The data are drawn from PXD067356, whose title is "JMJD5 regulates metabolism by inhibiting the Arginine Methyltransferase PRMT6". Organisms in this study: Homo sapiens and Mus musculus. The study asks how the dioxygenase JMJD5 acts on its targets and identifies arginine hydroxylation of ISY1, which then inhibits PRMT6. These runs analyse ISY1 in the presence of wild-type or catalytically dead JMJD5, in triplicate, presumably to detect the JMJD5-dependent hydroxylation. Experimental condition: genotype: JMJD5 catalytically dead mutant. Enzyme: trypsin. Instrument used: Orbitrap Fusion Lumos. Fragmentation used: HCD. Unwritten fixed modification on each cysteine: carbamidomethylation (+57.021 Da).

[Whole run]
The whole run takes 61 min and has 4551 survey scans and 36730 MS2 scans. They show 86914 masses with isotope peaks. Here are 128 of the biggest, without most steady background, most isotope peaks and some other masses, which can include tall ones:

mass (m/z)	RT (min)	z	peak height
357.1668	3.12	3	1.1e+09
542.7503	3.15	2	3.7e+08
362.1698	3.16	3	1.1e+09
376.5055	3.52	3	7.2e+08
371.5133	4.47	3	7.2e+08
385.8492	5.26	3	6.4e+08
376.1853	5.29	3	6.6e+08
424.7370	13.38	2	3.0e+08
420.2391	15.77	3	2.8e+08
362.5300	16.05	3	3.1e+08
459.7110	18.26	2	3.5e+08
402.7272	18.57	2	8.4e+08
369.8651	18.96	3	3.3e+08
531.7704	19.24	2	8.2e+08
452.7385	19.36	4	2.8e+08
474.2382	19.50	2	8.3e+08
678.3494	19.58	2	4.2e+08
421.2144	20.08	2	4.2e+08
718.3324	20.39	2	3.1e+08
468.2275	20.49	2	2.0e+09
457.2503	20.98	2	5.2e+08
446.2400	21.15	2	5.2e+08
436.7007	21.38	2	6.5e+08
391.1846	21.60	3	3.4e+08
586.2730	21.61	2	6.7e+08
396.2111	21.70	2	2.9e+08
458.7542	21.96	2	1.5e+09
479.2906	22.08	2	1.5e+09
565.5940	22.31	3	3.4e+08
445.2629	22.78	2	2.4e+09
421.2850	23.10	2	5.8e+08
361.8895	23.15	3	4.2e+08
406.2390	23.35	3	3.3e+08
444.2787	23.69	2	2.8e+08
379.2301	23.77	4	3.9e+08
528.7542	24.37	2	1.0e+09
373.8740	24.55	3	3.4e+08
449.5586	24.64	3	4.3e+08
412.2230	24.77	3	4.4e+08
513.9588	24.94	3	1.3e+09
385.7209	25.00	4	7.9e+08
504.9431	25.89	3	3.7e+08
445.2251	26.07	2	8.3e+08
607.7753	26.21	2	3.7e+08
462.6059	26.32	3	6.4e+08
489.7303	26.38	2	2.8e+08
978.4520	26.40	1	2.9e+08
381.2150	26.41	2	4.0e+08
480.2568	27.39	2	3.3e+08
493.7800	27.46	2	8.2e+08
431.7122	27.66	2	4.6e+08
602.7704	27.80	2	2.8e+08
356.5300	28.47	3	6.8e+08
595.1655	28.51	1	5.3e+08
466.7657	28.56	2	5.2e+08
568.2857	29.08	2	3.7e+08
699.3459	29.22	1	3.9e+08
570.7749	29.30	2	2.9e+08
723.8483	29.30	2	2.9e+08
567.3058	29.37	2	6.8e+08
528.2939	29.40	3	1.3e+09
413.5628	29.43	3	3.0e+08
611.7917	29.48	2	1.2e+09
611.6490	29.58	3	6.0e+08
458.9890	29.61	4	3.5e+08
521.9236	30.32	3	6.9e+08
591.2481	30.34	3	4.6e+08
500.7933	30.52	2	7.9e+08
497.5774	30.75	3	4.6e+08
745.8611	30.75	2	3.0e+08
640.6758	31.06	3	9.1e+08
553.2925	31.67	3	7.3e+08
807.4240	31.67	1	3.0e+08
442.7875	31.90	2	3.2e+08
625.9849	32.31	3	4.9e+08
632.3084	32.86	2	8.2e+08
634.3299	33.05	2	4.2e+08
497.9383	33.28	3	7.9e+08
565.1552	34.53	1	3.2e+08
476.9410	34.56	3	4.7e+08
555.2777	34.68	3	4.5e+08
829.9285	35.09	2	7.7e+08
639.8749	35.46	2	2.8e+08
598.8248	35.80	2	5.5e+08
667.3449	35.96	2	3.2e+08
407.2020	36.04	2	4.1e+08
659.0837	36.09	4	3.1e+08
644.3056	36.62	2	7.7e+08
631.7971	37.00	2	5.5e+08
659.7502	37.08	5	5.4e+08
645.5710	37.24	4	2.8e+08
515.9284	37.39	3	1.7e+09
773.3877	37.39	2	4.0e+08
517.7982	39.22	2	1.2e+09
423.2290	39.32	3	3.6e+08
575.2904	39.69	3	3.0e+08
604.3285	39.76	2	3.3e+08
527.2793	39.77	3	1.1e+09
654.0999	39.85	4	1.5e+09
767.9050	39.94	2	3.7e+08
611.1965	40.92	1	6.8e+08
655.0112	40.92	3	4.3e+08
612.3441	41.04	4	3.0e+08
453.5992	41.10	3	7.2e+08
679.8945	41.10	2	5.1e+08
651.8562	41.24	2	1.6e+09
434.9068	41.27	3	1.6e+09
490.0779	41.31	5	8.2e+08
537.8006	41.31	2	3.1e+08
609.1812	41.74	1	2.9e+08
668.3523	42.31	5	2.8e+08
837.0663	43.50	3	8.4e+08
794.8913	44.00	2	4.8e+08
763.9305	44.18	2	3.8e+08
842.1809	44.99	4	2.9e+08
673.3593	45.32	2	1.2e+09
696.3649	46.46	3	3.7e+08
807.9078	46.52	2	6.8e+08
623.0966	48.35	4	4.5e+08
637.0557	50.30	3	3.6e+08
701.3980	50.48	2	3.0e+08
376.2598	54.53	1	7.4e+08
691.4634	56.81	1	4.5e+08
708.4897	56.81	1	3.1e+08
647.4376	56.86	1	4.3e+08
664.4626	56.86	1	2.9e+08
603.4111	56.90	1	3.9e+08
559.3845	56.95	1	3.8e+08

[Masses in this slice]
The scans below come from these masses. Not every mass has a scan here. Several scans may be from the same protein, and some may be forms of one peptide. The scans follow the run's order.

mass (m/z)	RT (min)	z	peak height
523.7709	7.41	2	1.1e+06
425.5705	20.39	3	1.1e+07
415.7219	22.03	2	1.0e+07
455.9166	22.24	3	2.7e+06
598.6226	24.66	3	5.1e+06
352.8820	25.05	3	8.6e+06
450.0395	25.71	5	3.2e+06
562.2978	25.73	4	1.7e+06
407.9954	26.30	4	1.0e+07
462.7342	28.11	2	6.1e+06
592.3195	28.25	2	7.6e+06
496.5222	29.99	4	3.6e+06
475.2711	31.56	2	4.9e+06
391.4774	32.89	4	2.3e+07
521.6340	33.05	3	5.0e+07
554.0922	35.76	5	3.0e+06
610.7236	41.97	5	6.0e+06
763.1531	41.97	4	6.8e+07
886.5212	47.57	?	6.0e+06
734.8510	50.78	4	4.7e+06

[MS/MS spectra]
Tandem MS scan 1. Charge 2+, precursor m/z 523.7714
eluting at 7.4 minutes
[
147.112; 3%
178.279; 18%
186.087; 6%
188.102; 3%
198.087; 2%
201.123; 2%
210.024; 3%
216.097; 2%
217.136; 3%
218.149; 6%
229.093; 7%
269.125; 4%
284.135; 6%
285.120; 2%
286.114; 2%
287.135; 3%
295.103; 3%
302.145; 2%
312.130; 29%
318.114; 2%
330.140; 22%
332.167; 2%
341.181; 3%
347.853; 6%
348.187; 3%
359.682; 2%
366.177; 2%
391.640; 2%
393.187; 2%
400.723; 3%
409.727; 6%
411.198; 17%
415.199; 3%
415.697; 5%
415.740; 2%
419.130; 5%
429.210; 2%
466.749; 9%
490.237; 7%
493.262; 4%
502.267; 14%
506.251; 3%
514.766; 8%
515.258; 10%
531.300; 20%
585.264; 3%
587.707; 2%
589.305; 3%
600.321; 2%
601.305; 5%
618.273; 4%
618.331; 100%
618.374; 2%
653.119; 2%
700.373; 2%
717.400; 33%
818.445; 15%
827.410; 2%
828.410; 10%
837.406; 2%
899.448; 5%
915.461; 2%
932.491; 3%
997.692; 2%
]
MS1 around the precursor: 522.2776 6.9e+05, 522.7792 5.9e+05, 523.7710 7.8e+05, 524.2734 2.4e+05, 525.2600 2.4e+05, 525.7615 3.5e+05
Putative IDs:
  [Carbamyl]-ANTVSGGRNK (prob. 90%)
Peak assignments: 147.112 is y1 | 531.300 is y5 | 618.331 is y6 | 717.400 is y7 | 818.445 is y8 | 409.727 is y8(2+) | 932.491 is y9 | 466.749 is y9(2+) | 229.093 is b2 | 330.140 is b3 | 429.210 is b4 | 600.321 is y6-H2O | 601.305 is y6-NH3 | 700.373 is y7-NH3 | 400.723 is y8-H2O(2+) | 915.461 is y9-NH3 | 312.130 is b3-H2O | 411.198 is b4-H2O | 302.145 is a3 | 514.766 is precursor-H2O(2+) | 515.258 is precursor-NH3(2+) | 188.102 is internal NT-CO | 198.087 is internal NT-H2O | 201.123 is internal TV | 216.097 is internal NT

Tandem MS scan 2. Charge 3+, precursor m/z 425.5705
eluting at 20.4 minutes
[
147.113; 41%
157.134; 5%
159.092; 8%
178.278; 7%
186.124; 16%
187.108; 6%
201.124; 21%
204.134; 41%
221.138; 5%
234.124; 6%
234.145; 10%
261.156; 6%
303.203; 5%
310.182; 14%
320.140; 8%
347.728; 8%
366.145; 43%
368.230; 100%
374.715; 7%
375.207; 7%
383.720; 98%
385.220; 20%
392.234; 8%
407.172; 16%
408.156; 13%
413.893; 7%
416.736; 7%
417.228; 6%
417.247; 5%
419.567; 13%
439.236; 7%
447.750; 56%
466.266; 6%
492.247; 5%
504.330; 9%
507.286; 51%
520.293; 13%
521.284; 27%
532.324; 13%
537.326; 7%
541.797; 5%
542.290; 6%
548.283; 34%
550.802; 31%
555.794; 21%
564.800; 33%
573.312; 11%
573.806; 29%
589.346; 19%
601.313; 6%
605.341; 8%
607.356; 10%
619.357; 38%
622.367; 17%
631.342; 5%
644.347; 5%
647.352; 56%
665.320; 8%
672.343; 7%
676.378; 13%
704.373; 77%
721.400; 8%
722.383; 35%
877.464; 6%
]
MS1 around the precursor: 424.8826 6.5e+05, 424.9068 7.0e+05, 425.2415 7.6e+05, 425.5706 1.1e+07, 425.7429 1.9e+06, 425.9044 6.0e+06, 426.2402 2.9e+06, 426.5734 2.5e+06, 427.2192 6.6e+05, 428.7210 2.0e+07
Putative IDs:
  QRRLPDQFSK (prob. 99%)
Peak assignments: 147.113 is y1 | 234.145 is y2 | 221.138 is b3(2+) | 383.720 is b6(2+) | 447.750 is b7(2+) | 521.284 is b8(2+) | 564.800 is b9(2+) | 492.247 is y4-NH3 | 537.326 is b4-NH3 | 374.715 is b6-H2O(2+) | 375.207 is b6-NH3(2+) | 877.464 is b7-NH3 | 439.236 is b7-NH3(2+) | 555.794 is b9-H2O(2+) | 419.567 is precursor-H2O(3+)

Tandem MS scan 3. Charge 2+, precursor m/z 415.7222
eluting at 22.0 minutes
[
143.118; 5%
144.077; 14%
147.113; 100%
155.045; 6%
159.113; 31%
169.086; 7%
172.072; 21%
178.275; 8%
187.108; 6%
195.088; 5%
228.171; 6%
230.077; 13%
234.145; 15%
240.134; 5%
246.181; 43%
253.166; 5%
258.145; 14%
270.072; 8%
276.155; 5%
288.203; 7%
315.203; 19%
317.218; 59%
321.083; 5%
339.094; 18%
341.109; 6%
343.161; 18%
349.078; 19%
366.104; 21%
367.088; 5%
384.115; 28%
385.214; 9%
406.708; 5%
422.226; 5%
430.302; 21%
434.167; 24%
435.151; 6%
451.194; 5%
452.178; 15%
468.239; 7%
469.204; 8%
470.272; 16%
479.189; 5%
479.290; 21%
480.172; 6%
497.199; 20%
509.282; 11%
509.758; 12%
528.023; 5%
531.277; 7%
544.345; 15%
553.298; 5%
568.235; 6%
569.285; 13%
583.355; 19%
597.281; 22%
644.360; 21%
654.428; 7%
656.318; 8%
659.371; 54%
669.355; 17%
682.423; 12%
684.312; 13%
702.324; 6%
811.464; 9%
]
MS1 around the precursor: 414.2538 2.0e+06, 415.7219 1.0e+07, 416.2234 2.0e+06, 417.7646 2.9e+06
Putative IDs:
  [Carbamyl]-QDNIAVK (prob. 65%)
Peak assignments: 147.113 is y1 | 246.181 is y2 | 317.218 is y3 | 430.302 is y4 | 544.345 is y5 | 659.371 is y6 | 172.072 is b1 | 228.171 is y2-H2O | 270.072 is b2-NH3 | 384.115 is b3-NH3 | 497.199 is b4-NH3 | 568.235 is b5-NH3 | 144.077 is a1 | 230.077 is internal DN | 343.161 is internal DNI

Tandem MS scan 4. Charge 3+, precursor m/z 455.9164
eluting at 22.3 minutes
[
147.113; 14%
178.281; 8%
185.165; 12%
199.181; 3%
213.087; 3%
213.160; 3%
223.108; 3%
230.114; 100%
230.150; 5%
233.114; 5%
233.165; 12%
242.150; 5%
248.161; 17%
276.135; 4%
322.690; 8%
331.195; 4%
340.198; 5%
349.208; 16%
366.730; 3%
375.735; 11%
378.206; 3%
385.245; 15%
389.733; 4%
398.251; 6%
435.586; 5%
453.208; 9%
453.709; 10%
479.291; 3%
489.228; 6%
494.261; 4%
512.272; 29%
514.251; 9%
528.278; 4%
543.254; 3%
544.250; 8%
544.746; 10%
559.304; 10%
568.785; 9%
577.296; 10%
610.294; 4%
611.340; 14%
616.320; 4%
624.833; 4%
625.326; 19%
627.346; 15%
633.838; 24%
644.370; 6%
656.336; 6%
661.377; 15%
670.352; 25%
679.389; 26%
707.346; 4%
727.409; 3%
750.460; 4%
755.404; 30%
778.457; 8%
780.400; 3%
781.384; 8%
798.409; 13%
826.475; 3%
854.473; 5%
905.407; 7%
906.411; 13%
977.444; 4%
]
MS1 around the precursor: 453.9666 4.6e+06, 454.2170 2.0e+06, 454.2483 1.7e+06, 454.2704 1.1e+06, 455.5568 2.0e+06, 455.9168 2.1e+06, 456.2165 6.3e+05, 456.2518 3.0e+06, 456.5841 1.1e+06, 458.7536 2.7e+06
Putative IDs:
  VLREEQVYTTK (prob. 99%)
Peak assignments: 147.113 is y1 | 248.161 is y2 | 349.208 is y3 | 512.272 is y4 | 611.340 is y5 | 577.296 is y9(2+) | 633.838 is y10(2+) | 213.160 is b2 | 627.346 is b5 | 755.404 is b6 | 378.206 is b6(2+) | 854.473 is b7 | 230.150 is y2-H2O | 331.195 is y3-H2O | 494.261 is y4-H2O | 568.785 is y9-NH3(2+) | 624.833 is y10-H2O(2+) | 625.326 is y10-NH3(2+) | 185.165 is a2 | 727.409 is a6 | 826.475 is a7 | 528.278 is internal LREE | 543.254 is internal REEQ

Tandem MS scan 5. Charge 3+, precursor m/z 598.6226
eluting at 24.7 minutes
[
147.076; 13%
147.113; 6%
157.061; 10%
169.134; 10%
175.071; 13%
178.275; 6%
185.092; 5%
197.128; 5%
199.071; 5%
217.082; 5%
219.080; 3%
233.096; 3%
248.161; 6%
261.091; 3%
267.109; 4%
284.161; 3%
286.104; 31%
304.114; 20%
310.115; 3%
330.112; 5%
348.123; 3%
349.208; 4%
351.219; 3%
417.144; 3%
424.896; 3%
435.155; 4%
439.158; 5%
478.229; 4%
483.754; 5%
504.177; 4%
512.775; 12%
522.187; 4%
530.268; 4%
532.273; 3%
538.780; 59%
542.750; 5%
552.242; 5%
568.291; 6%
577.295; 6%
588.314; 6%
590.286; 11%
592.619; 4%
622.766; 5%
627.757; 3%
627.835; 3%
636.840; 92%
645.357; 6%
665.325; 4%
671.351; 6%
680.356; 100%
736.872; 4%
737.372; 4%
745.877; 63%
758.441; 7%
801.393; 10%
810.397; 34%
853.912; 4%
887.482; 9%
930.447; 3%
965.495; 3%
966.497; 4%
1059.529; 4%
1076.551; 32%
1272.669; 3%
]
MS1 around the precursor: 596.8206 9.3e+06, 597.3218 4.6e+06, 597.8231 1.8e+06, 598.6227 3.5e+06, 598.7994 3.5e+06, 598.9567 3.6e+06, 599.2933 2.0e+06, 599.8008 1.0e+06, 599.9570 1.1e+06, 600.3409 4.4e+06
Putative IDs:
  SSEMSPVPMRSAGQTTK (prob. 99%)
Peak assignments: 147.113 is y1 | 248.161 is y2 | 349.208 is y3 | 1076.551 is y10 | 538.780 is y10(2+) | 588.314 is y11(2+) | 1272.669 is y12 | 636.840 is y12(2+) | 680.356 is y13(2+) | 745.877 is y14(2+) | 810.397 is y15(2+) | 853.912 is y16(2+) | 175.071 is b2 | 304.114 is b3 | 435.155 is b4 | 522.187 is b5 | 1059.529 is y10-NH3 | 530.268 is y10-NH3(2+) | 627.835 is y12-H2O(2+) | 671.351 is y13-H2O(2+) | 736.872 is y14-H2O(2+) | 801.393 is y15-H2O(2+) | 157.061 is b2-H2O | 286.104 is b3-H2O | 417.144 is b4-H2O | 504.177 is b5-H2O | 542.750 is b10-H2O(2+) | 147.076 is a2 | 592.619 is precursor-H2O(3+) | 169.134 is internal PV-CO | 185.092 is internal SP | 197.128 is internal PV | 199.071 is internal SE-H2O | 217.082 is internal SE | 219.080 is internal MS | 233.096 is internal EM-CO | 261.091 is internal EM | 284.161 is internal SPV | 330.112 is internal SEM-H2O | 348.123 is internal SEM | 737.372 is y14-H2O(2+) M+1

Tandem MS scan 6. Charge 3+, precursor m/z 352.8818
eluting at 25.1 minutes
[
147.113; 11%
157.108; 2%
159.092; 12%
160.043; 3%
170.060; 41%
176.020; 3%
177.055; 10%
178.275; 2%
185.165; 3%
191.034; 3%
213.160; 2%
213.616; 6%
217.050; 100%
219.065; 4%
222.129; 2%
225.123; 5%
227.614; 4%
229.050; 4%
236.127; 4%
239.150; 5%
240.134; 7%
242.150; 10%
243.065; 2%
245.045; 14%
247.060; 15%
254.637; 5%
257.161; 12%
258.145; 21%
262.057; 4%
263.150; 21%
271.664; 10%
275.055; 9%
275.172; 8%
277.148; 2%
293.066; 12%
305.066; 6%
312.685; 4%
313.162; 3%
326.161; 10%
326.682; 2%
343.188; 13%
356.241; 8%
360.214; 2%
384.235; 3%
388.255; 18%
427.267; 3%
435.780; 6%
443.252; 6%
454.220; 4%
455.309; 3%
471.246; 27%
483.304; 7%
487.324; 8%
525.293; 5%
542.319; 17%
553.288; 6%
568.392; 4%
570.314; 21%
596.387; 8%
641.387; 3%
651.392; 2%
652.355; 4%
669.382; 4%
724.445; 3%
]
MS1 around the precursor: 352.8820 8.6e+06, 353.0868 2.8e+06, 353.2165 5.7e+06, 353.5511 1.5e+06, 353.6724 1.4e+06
Putative IDs:
  WRQVVLQK (prob. 99%)
Peak assignments: 147.113 is y1 | 275.172 is y2 | 388.255 is y3 | 487.324 is y4 | 435.780 is y7(2+) | 343.188 is b2 | 471.246 is b3 | 236.127 is b3(2+) | 570.314 is b4 | 669.382 is b5 | 257.161 is y2-H2O | 258.145 is y2-NH3 | 427.267 is y7-NH3(2+) | 326.161 is b2-NH3 | 454.220 is b3-NH3 | 227.614 is b3-NH3(2+) | 553.288 is b4-NH3 | 277.148 is b4-NH3(2+) | 652.355 is b5-NH3 | 326.682 is b5-NH3(2+) | 443.252 is a3 | 542.319 is a4 | 641.387 is a5 | 384.235 is internal RQV | 483.304 is internal RQVV | 159.092 is immonium W

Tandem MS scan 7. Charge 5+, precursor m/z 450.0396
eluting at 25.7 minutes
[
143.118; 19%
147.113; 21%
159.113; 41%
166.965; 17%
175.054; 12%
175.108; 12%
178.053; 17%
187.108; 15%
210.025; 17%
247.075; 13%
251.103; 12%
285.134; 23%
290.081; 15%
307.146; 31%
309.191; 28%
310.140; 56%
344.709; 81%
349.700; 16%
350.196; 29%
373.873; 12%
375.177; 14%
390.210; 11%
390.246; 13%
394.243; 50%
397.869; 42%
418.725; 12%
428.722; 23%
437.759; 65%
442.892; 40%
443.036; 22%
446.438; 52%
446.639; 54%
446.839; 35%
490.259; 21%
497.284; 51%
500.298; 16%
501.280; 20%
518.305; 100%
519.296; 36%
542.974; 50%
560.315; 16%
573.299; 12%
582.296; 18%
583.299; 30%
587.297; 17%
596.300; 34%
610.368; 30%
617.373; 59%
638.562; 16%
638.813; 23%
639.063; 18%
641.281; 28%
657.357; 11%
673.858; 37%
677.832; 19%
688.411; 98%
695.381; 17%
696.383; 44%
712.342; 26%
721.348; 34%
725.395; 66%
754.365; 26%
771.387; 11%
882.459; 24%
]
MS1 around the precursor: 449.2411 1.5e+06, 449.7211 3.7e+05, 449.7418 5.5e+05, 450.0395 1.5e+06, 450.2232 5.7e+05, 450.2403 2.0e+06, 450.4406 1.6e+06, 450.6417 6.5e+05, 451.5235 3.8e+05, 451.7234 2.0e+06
Putative IDs:
  EGPHTHLKPPDYSVAVQRSK (prob. 90%)
Peak assignments: 147.113 is y1 | 390.246 is y3 | 518.305 is y4 | 617.373 is y5 | 309.191 is y5(2+) | 688.411 is y6 | 344.709 is y6(2+) | 394.243 is y7(2+) | 437.759 is y8(2+) | 519.296 is y9(2+) | 673.858 is y12(2+) | 500.298 is y4-H2O | 501.280 is y4-NH3 | 641.281 is b6-H2O | 754.365 is b7-H2O | 882.459 is b8-H2O | 490.259 is b9-H2O(2+) | 596.300 is b11-H2O(2+) | 677.832 is b12-H2O(2+) | 721.348 is b13-H2O(2+) | 446.438 is precursor-H2O(5+) | 446.639 is precursor-NH3(5+) | 159.113 is internal SV-CO | 187.108 is internal SV | 251.103 is internal YS | 310.140 is internal PPD | 446.839 is precursor-NH3(5+) M+1

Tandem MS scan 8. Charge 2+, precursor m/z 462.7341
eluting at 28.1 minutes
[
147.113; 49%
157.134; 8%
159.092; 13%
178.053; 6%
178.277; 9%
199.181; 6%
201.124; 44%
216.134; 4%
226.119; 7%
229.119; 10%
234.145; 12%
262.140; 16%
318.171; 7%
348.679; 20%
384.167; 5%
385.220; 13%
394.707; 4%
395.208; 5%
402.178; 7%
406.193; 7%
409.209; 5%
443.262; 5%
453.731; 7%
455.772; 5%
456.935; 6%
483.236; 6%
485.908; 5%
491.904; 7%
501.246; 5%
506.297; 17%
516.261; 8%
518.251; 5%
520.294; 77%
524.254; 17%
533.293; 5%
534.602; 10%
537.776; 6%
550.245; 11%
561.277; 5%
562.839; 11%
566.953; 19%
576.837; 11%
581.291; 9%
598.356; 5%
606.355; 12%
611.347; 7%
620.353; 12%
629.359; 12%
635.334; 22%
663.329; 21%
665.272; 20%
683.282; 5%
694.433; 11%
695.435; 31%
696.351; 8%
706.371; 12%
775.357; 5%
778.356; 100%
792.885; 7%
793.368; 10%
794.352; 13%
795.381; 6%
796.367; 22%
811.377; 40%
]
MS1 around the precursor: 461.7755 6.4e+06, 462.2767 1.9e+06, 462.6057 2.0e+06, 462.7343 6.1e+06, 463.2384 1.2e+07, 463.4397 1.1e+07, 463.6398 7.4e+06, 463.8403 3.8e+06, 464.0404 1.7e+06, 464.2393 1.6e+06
Putative IDs:
  IDRMFDK (prob. 98%)
Peak assignments: 147.113 is y1 | 262.140 is y2 | 409.209 is y3 | 696.351 is y5 | 348.679 is y5(2+) | 811.377 is y6 | 406.193 is y6(2+) | 229.119 is b2 | 385.220 is b3 | 516.261 is b4 | 663.329 is b5 | 778.356 is b6 | 793.368 is y6-H2O | 794.352 is y6-NH3 | 201.124 is a2 | 635.334 is a5 | 453.731 is precursor-H2O(2+) | 550.245 is internal DRMF

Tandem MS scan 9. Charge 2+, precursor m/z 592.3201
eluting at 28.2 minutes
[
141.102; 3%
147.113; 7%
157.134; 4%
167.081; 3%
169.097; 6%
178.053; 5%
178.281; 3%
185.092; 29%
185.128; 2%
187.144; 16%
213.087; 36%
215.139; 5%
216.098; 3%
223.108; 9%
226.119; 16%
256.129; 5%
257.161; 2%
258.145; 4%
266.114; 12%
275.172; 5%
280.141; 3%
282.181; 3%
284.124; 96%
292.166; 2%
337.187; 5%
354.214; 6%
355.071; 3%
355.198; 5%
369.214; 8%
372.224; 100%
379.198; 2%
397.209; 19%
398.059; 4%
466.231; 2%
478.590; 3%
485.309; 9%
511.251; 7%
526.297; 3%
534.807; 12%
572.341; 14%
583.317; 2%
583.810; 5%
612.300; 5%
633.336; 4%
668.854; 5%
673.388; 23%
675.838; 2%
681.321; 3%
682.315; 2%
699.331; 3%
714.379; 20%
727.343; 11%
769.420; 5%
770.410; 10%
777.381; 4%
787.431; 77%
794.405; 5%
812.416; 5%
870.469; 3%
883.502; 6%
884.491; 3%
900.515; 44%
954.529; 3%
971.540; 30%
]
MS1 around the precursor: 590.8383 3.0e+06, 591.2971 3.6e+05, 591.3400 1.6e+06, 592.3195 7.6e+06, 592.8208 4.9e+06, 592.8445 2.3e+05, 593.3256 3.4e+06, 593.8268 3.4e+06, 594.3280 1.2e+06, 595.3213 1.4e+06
Putative IDs:
  DPALNTSLPQK (prob. 99%)
Peak assignments: 147.113 is y1 | 275.172 is y2 | 372.224 is y3 | 485.309 is y4 | 572.341 is y5 | 673.388 is y6 | 787.431 is y7 | 900.515 is y8 | 534.807 is y10(2+) | 213.087 is b2 | 284.124 is b3 | 397.209 is b4 | 511.251 is b5 | 612.300 is b6 | 699.331 is b7 | 812.416 is b8 | 257.161 is y2-H2O | 258.145 is y2-NH3 | 354.214 is y3-H2O | 355.198 is y3-NH3 | 769.420 is y7-H2O | 770.410 is y7-NH3 | 954.529 is y9-NH3 | 526.297 is y10-NH3(2+) | 266.114 is b3-H2O | 379.198 is b4-H2O | 681.321 is b7-H2O | 794.405 is b8-H2O | 185.092 is a2 | 256.129 is a3 | 369.214 is a4 | 583.317 is precursor-H2O(2+) | 583.810 is precursor-NH3(2+) | 141.102 is internal PA-CO | 157.134 is internal AL-CO | 169.097 is internal PA | 185.128 is internal AL | 216.098 is internal NT | 226.119 is internal PQ | 282.181 is internal PAL

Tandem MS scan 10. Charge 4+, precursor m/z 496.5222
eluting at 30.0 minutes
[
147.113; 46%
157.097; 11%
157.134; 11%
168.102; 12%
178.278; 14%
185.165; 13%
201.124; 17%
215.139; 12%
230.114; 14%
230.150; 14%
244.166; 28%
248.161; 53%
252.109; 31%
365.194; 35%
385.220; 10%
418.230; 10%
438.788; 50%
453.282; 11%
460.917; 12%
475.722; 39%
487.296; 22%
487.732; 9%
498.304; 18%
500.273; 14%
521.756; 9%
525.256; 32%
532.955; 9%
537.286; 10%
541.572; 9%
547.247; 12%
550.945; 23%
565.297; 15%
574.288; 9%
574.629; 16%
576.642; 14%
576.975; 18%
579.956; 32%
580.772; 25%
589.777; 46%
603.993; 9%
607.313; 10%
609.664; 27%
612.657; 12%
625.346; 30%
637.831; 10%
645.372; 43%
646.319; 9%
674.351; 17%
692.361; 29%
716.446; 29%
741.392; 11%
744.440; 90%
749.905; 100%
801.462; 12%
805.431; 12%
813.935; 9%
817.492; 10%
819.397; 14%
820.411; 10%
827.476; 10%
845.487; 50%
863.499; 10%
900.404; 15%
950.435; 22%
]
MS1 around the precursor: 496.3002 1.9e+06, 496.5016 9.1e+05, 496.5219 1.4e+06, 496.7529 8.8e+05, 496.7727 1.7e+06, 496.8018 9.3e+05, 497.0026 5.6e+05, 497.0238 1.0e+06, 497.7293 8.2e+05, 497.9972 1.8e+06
Putative IDs:
  [Carbamyl]-IVTQPQRHNLQPFHPK (prob. 35%)
Peak assignments: 147.113 is y1 | 244.166 is y2 | 625.346 is y5 | 749.905 is y12(2+) | 500.273 is y12(3+) | 813.935 is y13(2+) | 576.642 is y14(3+) | 609.664 is y15(3+) | 157.097 is b1 | 741.392 is y12-NH3(2+) | 565.297 is b5-NH3 | 365.194 is internal HNL | 576.975 is y14(3+) M+1

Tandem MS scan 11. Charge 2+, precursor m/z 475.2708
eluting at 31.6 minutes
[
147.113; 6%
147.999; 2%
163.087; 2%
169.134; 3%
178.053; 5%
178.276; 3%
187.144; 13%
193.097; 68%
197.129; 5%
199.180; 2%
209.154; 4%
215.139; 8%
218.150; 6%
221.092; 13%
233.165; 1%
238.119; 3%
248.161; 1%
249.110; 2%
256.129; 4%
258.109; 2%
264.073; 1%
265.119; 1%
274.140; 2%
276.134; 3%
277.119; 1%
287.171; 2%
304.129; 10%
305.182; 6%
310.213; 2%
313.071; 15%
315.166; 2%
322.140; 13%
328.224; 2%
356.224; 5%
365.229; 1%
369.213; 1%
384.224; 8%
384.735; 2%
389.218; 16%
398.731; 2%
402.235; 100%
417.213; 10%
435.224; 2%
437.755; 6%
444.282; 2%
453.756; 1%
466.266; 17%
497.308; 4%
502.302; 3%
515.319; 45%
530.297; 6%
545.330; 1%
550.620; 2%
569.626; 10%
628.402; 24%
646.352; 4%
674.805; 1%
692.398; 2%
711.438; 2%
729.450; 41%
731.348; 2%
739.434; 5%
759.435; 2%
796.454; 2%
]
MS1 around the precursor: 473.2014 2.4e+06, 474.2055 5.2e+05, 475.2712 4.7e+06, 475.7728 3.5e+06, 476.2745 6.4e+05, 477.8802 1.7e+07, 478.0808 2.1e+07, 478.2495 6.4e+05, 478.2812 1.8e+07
Putative IDs:
  GYTLIPSAK (prob. 99%)
Peak assignments: 147.113 is y1 | 218.150 is y2 | 305.182 is y3 | 402.235 is y4 | 515.319 is y5 | 628.402 is y6 | 729.450 is y7 | 365.229 is y7(2+) | 221.092 is b2 | 322.140 is b3 | 435.224 is b4 | 287.171 is y3-H2O | 384.224 is y4-H2O | 497.308 is y5-H2O | 711.438 is y7-H2O | 356.224 is y7-H2O(2+) | 437.755 is y8-H2O(2+) | 304.129 is b3-H2O | 417.213 is b4-H2O | 530.297 is b5-H2O | 193.097 is a2 | 466.266 is precursor-H2O(2+) | 187.144 is internal TL-CO | 197.129 is internal TL-H2O | 215.139 is internal TL | 238.119 is internal PSA-H2O | 256.129 is internal PSA | 265.119 is internal YT | 310.213 is internal TLI-H2O | 328.224 is internal TLI | 369.213 is internal IPSA

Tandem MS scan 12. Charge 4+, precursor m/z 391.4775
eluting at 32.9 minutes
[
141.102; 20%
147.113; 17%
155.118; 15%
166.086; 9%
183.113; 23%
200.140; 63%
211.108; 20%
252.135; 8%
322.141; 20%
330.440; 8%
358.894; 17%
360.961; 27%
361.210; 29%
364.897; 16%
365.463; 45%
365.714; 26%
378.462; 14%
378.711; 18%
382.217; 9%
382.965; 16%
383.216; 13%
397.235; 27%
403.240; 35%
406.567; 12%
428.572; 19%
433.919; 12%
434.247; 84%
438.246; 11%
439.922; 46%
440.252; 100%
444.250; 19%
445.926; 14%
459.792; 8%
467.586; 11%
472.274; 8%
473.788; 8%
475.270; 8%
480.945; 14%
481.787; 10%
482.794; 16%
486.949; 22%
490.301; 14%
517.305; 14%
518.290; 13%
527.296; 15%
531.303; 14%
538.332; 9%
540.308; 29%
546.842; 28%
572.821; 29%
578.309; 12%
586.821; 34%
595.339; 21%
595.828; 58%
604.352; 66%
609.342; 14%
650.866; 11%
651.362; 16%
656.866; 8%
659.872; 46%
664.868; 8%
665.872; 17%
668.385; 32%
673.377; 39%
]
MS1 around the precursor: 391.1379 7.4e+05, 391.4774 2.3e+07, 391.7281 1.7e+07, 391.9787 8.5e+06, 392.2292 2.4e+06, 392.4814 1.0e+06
Putative IDs:
  NLQDLVRGIRNHK (prob. 90%)
Peak assignments: 147.113 is y1 | 490.301 is y8(2+) | 546.842 is y9(2+) | 364.897 is y9(3+) | 604.352 is y10(2+) | 403.240 is y10(3+) | 668.385 is y11(2+) | 445.926 is y11(3+) | 481.787 is y8-NH3(2+) | 538.332 is y9-NH3(2+) | 659.872 is y11-NH3(2+) | 211.108 is b2-NH3 | 200.140 is a2

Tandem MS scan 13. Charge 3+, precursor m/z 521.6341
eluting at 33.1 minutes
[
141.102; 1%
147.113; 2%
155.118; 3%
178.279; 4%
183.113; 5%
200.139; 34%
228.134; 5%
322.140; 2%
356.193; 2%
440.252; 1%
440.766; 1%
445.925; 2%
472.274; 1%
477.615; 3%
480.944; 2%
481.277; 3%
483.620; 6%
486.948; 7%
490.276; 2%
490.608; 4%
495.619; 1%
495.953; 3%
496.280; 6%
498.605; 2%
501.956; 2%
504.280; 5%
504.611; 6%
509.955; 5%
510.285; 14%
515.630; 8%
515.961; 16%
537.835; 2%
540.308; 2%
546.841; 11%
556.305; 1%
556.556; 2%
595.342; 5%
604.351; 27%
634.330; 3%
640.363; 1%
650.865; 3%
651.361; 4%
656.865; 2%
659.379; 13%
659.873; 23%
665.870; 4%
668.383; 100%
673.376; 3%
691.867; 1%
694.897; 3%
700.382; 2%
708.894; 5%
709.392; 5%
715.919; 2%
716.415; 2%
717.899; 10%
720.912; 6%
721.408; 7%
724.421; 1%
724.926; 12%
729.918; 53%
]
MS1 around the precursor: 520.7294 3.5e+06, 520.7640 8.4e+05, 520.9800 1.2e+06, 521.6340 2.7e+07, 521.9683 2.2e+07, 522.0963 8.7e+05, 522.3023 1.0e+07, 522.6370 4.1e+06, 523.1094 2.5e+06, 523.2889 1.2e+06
Same neutral mass as scan 12, in a different charge state and at about the same time. The peaks in common include scan 12's y1, y9(2+), y10(2+), y11(2+) and y11(3+).
Putative IDs:
  NLQDLVRGIRNHK (prob. 99%)
Peak assignments: 147.113 is y1 | 724.421 is y6 | 440.766 is y7(2+) | 546.841 is y9(2+) | 604.351 is y10(2+) | 668.383 is y11(2+) | 445.925 is y11(3+) | 724.926 is y12(2+) | 483.620 is y12(3+) | 228.134 is b2 | 356.193 is b3 | 640.363 is b11(2+) | 708.894 is b12(2+) | 659.379 is y11-H2O(2+) | 659.873 is y11-NH3(2+) | 715.919 is y12-H2O(2+) | 716.415 is y12-NH3(2+) | 700.382 is b12-NH3(2+) | 200.139 is a2 | 515.630 is precursor-H2O(3+) | 515.961 is precursor-NH3(3+) | 709.392 is b12(2+) M+1

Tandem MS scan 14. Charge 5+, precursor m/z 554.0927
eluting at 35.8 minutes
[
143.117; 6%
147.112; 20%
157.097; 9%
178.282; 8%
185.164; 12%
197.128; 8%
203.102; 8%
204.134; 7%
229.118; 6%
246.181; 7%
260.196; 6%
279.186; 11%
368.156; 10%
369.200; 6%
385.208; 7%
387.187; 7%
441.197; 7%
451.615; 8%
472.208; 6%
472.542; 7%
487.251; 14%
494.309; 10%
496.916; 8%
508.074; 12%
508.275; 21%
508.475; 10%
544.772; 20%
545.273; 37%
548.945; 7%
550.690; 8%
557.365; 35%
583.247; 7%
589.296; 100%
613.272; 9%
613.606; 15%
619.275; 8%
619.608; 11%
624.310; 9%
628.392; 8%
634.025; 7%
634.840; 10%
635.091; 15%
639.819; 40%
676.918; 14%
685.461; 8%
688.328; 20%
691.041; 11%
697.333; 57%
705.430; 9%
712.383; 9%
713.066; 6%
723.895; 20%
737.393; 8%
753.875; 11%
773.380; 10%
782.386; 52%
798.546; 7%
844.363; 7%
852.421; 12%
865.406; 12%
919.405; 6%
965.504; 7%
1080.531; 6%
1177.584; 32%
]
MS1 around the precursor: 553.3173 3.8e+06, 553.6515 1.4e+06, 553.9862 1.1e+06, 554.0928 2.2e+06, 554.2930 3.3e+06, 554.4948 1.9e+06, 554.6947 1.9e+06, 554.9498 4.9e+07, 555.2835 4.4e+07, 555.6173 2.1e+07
Putative IDs:
  TEHASGIGDHSQHGPGWTLLKPSLIK (prob. 90%)
Peak assignments: 147.112 is y1 | 260.196 is y2 | 557.365 is y5 | 279.186 is y5(2+) | 685.461 is y6 | 798.546 is y7 | 628.392 is y11(2+) | 676.918 is y12(2+) | 451.615 is y12(3+) | 705.430 is y13(2+) | 691.041 is y19(3+) | 508.074 is y24(5+) | 368.156 is b3 | 583.247 is b6 | 472.208 is b14(3+) | 619.275 is b18(3+) | 919.405 is b18-H2O(2+) | 203.102 is a2 | 550.690 is precursor-NH3(5+) | 472.542 is b14(3+) M+1 | 508.275 is y24(5+) M+1 | 508.475 is y24(5+) M+2 | 619.608 is b18(3+) M+1
Probably mixed in: VGIDTPDIDIHGPEGK, charge 3, m/z 554.95; its peaks: 157.097 is b2 | 204.134 is y2 | 385.208 is b4 | 487.251 is y5 | 624.310 is y6 | 737.393 is y7 | 852.421 is y8 | 965.504 is y9 | 1080.531 is y10 | 1177.584 is y11

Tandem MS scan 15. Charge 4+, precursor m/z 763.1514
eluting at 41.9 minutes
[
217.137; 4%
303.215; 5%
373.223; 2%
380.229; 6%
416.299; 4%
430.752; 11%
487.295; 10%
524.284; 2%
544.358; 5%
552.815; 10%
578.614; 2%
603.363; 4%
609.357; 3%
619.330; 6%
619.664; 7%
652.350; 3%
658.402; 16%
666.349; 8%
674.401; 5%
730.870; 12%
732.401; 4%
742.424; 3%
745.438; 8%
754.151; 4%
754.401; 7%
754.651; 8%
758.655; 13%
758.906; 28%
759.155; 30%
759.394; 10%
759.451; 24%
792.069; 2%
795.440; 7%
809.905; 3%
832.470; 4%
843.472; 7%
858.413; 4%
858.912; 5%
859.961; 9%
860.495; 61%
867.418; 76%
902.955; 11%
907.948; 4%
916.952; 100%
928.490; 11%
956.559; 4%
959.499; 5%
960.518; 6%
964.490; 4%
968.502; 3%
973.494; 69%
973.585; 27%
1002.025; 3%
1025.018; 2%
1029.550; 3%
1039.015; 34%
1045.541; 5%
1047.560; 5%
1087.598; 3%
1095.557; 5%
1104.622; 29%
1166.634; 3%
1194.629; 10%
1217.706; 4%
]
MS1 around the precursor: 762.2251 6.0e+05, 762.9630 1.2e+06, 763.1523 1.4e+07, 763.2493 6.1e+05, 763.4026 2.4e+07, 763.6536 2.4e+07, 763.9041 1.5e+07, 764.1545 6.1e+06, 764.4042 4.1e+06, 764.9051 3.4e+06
Putative IDs:
  RIGYLAASQSFHEGTDVIMLTTNQIRK (prob. 99%)
Peak assignments: 303.215 is y2 | 416.299 is y3 | 544.358 is y4 | 658.402 is y5 | 759.451 is y6 | 380.229 is y6(2+) | 860.495 is y7 | 430.752 is y7(2+) | 973.585 is y8 | 487.295 is y8(2+) | 1104.622 is y9 | 552.815 is y9(2+) | 1217.706 is y10 | 609.357 is y10(2+) | 795.440 is y14(2+) | 859.961 is y15(2+) | 928.490 is y16(2+) | 619.330 is y16(3+) | 1002.025 is y17(2+) | 1045.541 is y18(2+) | 603.363 is b5 | 674.401 is b6 | 745.438 is b7 | 373.223 is b7(2+) | 832.470 is b8 | 1047.560 is b10 | 524.284 is b10(2+) | 1194.629 is b11 | 666.349 is b12(2+) | 730.870 is b13(2+) | 809.905 is b15(2+) | 867.418 is b16(2+) | 578.614 is b16(3+) | 916.952 is b17(2+) | 973.494 is b18(2+) | 1039.015 is b19(2+) | 1095.557 is b20(2+) | 968.502 is b26(3+) | 742.424 is y6-NH3 | 843.472 is y7-NH3 | 956.559 is y8-NH3 | 1087.598 is y9-NH3 | 1029.550 is b10-H2O | 858.413 is b16-H2O(2+) | 858.912 is b16-NH3(2+) | 907.948 is b17-H2O(2+) | 964.490 is b18-H2O(2+) | 1166.634 is a11 | 758.655 is precursor-H2O(4+) | 758.906 is precursor-NH3(4+) | 619.664 is y16(3+) M+1 | 759.155 is precursor-NH3(4+) M+1

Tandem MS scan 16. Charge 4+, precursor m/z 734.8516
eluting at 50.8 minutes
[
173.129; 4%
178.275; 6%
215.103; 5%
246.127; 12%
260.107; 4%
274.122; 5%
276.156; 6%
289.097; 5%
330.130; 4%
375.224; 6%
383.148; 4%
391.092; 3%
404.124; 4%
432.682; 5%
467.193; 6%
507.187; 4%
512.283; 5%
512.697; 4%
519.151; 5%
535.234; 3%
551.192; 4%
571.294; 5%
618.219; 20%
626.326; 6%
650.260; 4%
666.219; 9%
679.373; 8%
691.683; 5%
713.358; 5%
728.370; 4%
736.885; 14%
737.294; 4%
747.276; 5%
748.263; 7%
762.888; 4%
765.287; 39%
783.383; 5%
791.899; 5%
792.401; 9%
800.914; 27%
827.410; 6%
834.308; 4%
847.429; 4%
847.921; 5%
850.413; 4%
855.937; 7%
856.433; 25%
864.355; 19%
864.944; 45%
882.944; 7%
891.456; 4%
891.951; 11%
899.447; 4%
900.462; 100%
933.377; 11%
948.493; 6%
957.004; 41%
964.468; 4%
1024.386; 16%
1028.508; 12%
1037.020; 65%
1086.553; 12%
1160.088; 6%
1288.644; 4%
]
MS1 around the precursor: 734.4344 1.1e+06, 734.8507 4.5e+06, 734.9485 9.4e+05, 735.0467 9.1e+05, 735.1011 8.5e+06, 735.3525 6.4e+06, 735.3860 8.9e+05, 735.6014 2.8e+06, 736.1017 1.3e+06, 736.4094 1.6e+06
Putative IDs:
  VDDCQFVCIAQQDYWRILNHVEK (prob. 99%)
Peak assignments: 276.156 is y2 | 375.224 is y3 | 512.283 is y4 | 626.326 is y5 | 679.373 is y10(2+) | 736.885 is y11(2+) | 800.914 is y12(2+) | 864.944 is y13(2+) | 900.462 is y14(2+) | 957.004 is y15(2+) | 1037.020 is y16(2+) | 691.683 is y16(3+) | 1086.553 is y17(2+) | 1160.088 is y18(2+) | 215.103 is b2 | 330.130 is b3 | 618.219 is b5 | 765.287 is b6 | 864.355 is b7 | 1024.386 is b8 | 728.370 is y11-NH3(2+) | 792.401 is y12-NH3(2+) | 855.937 is y13-H2O(2+) | 856.433 is y13-NH3(2+) | 891.456 is y14-H2O(2+) | 891.951 is y14-NH3(2+) | 948.493 is y15-NH3(2+) | 1028.508 is y16-NH3(2+) | 747.276 is b6-H2O | 748.263 is b6-NH3 | 737.294 is a6 | 246.127 is internal CI-CO | 260.107 is internal VC | 274.122 is internal CI | 289.097 is internal CQ | 391.092 is internal DDC | 404.124 is internal DCQ | 519.151 is internal DDCQ | 535.234 is internal CQFV | 551.192 is internal DCQF

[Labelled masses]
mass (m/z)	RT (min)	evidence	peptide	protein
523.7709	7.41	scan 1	[Carbamyl]-ANTVSGGRNK	RAPGEF6
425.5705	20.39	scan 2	QRRLPDQFSK	RAPGEF6
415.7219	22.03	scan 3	[Carbamyl]-QDNIAVK (uncertain)	AP3D1, if the peptide is right
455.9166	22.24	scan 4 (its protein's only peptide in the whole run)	VLREEQVYTTK	N4BP2L2 (rests on one peptide)
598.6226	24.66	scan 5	SSEMSPVPMRSAGQTTK	RAPGEF6
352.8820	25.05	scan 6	WRQVVLQK	RAPGEF6
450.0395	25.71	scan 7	EGPHTHLKPPDYSVAVQRSK	RAPGEF6
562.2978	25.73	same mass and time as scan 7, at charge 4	EGPHTHLKPPDYSVAVQRSK	RAPGEF6
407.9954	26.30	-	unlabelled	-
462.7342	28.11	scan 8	IDRMFDK	AP3D1
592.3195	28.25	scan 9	DPALNTSLPQK	RAPGEF6
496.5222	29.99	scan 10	[Carbamyl]-IVTQPQRHNLQPFHPK (only a guess)	RAPGEF6, if the peptide is right
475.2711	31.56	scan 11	GYTLIPSAK	RAPGEF6
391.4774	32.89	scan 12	NLQDLVRGIRNHK	AP3D1
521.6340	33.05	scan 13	NLQDLVRGIRNHK	AP3D1
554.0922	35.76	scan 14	TEHASGIGDHSQHGPGWTLLKPSLIK	RAPGEF6
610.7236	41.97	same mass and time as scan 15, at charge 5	RIGYLAASQSFHEGTDVIMLTTNQIRK	AP3D1
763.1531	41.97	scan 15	RIGYLAASQSFHEGTDVIMLTTNQIRK	AP3D1
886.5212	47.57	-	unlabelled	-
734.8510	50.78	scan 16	VDDCQFVCIAQQDYWRILNHVEK	RAPGEF6

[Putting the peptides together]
- Scans 1, 2, 5, 6, 7, 9, 11, 14 and 16: 9 peptides of Rap guanine nucleotide exchange factor 6 (RAPGEF6, Q8TEU7). These scans cover residues 363-385, 528-535, 666-675, 808-817, 1153-1169, 1200-1210, 1249-1257, 1310-1335 and 1521-1540 of its 1601 residues. Scan 10 may belong here too.
- Scans 8, 12, 13 and 15: 3 peptides of AP-3 complex subunit delta-1 (AP3D1, O14617). These scans cover residues 10-29 and 92-118 of its 1153 residues. Scan 3 may belong here too.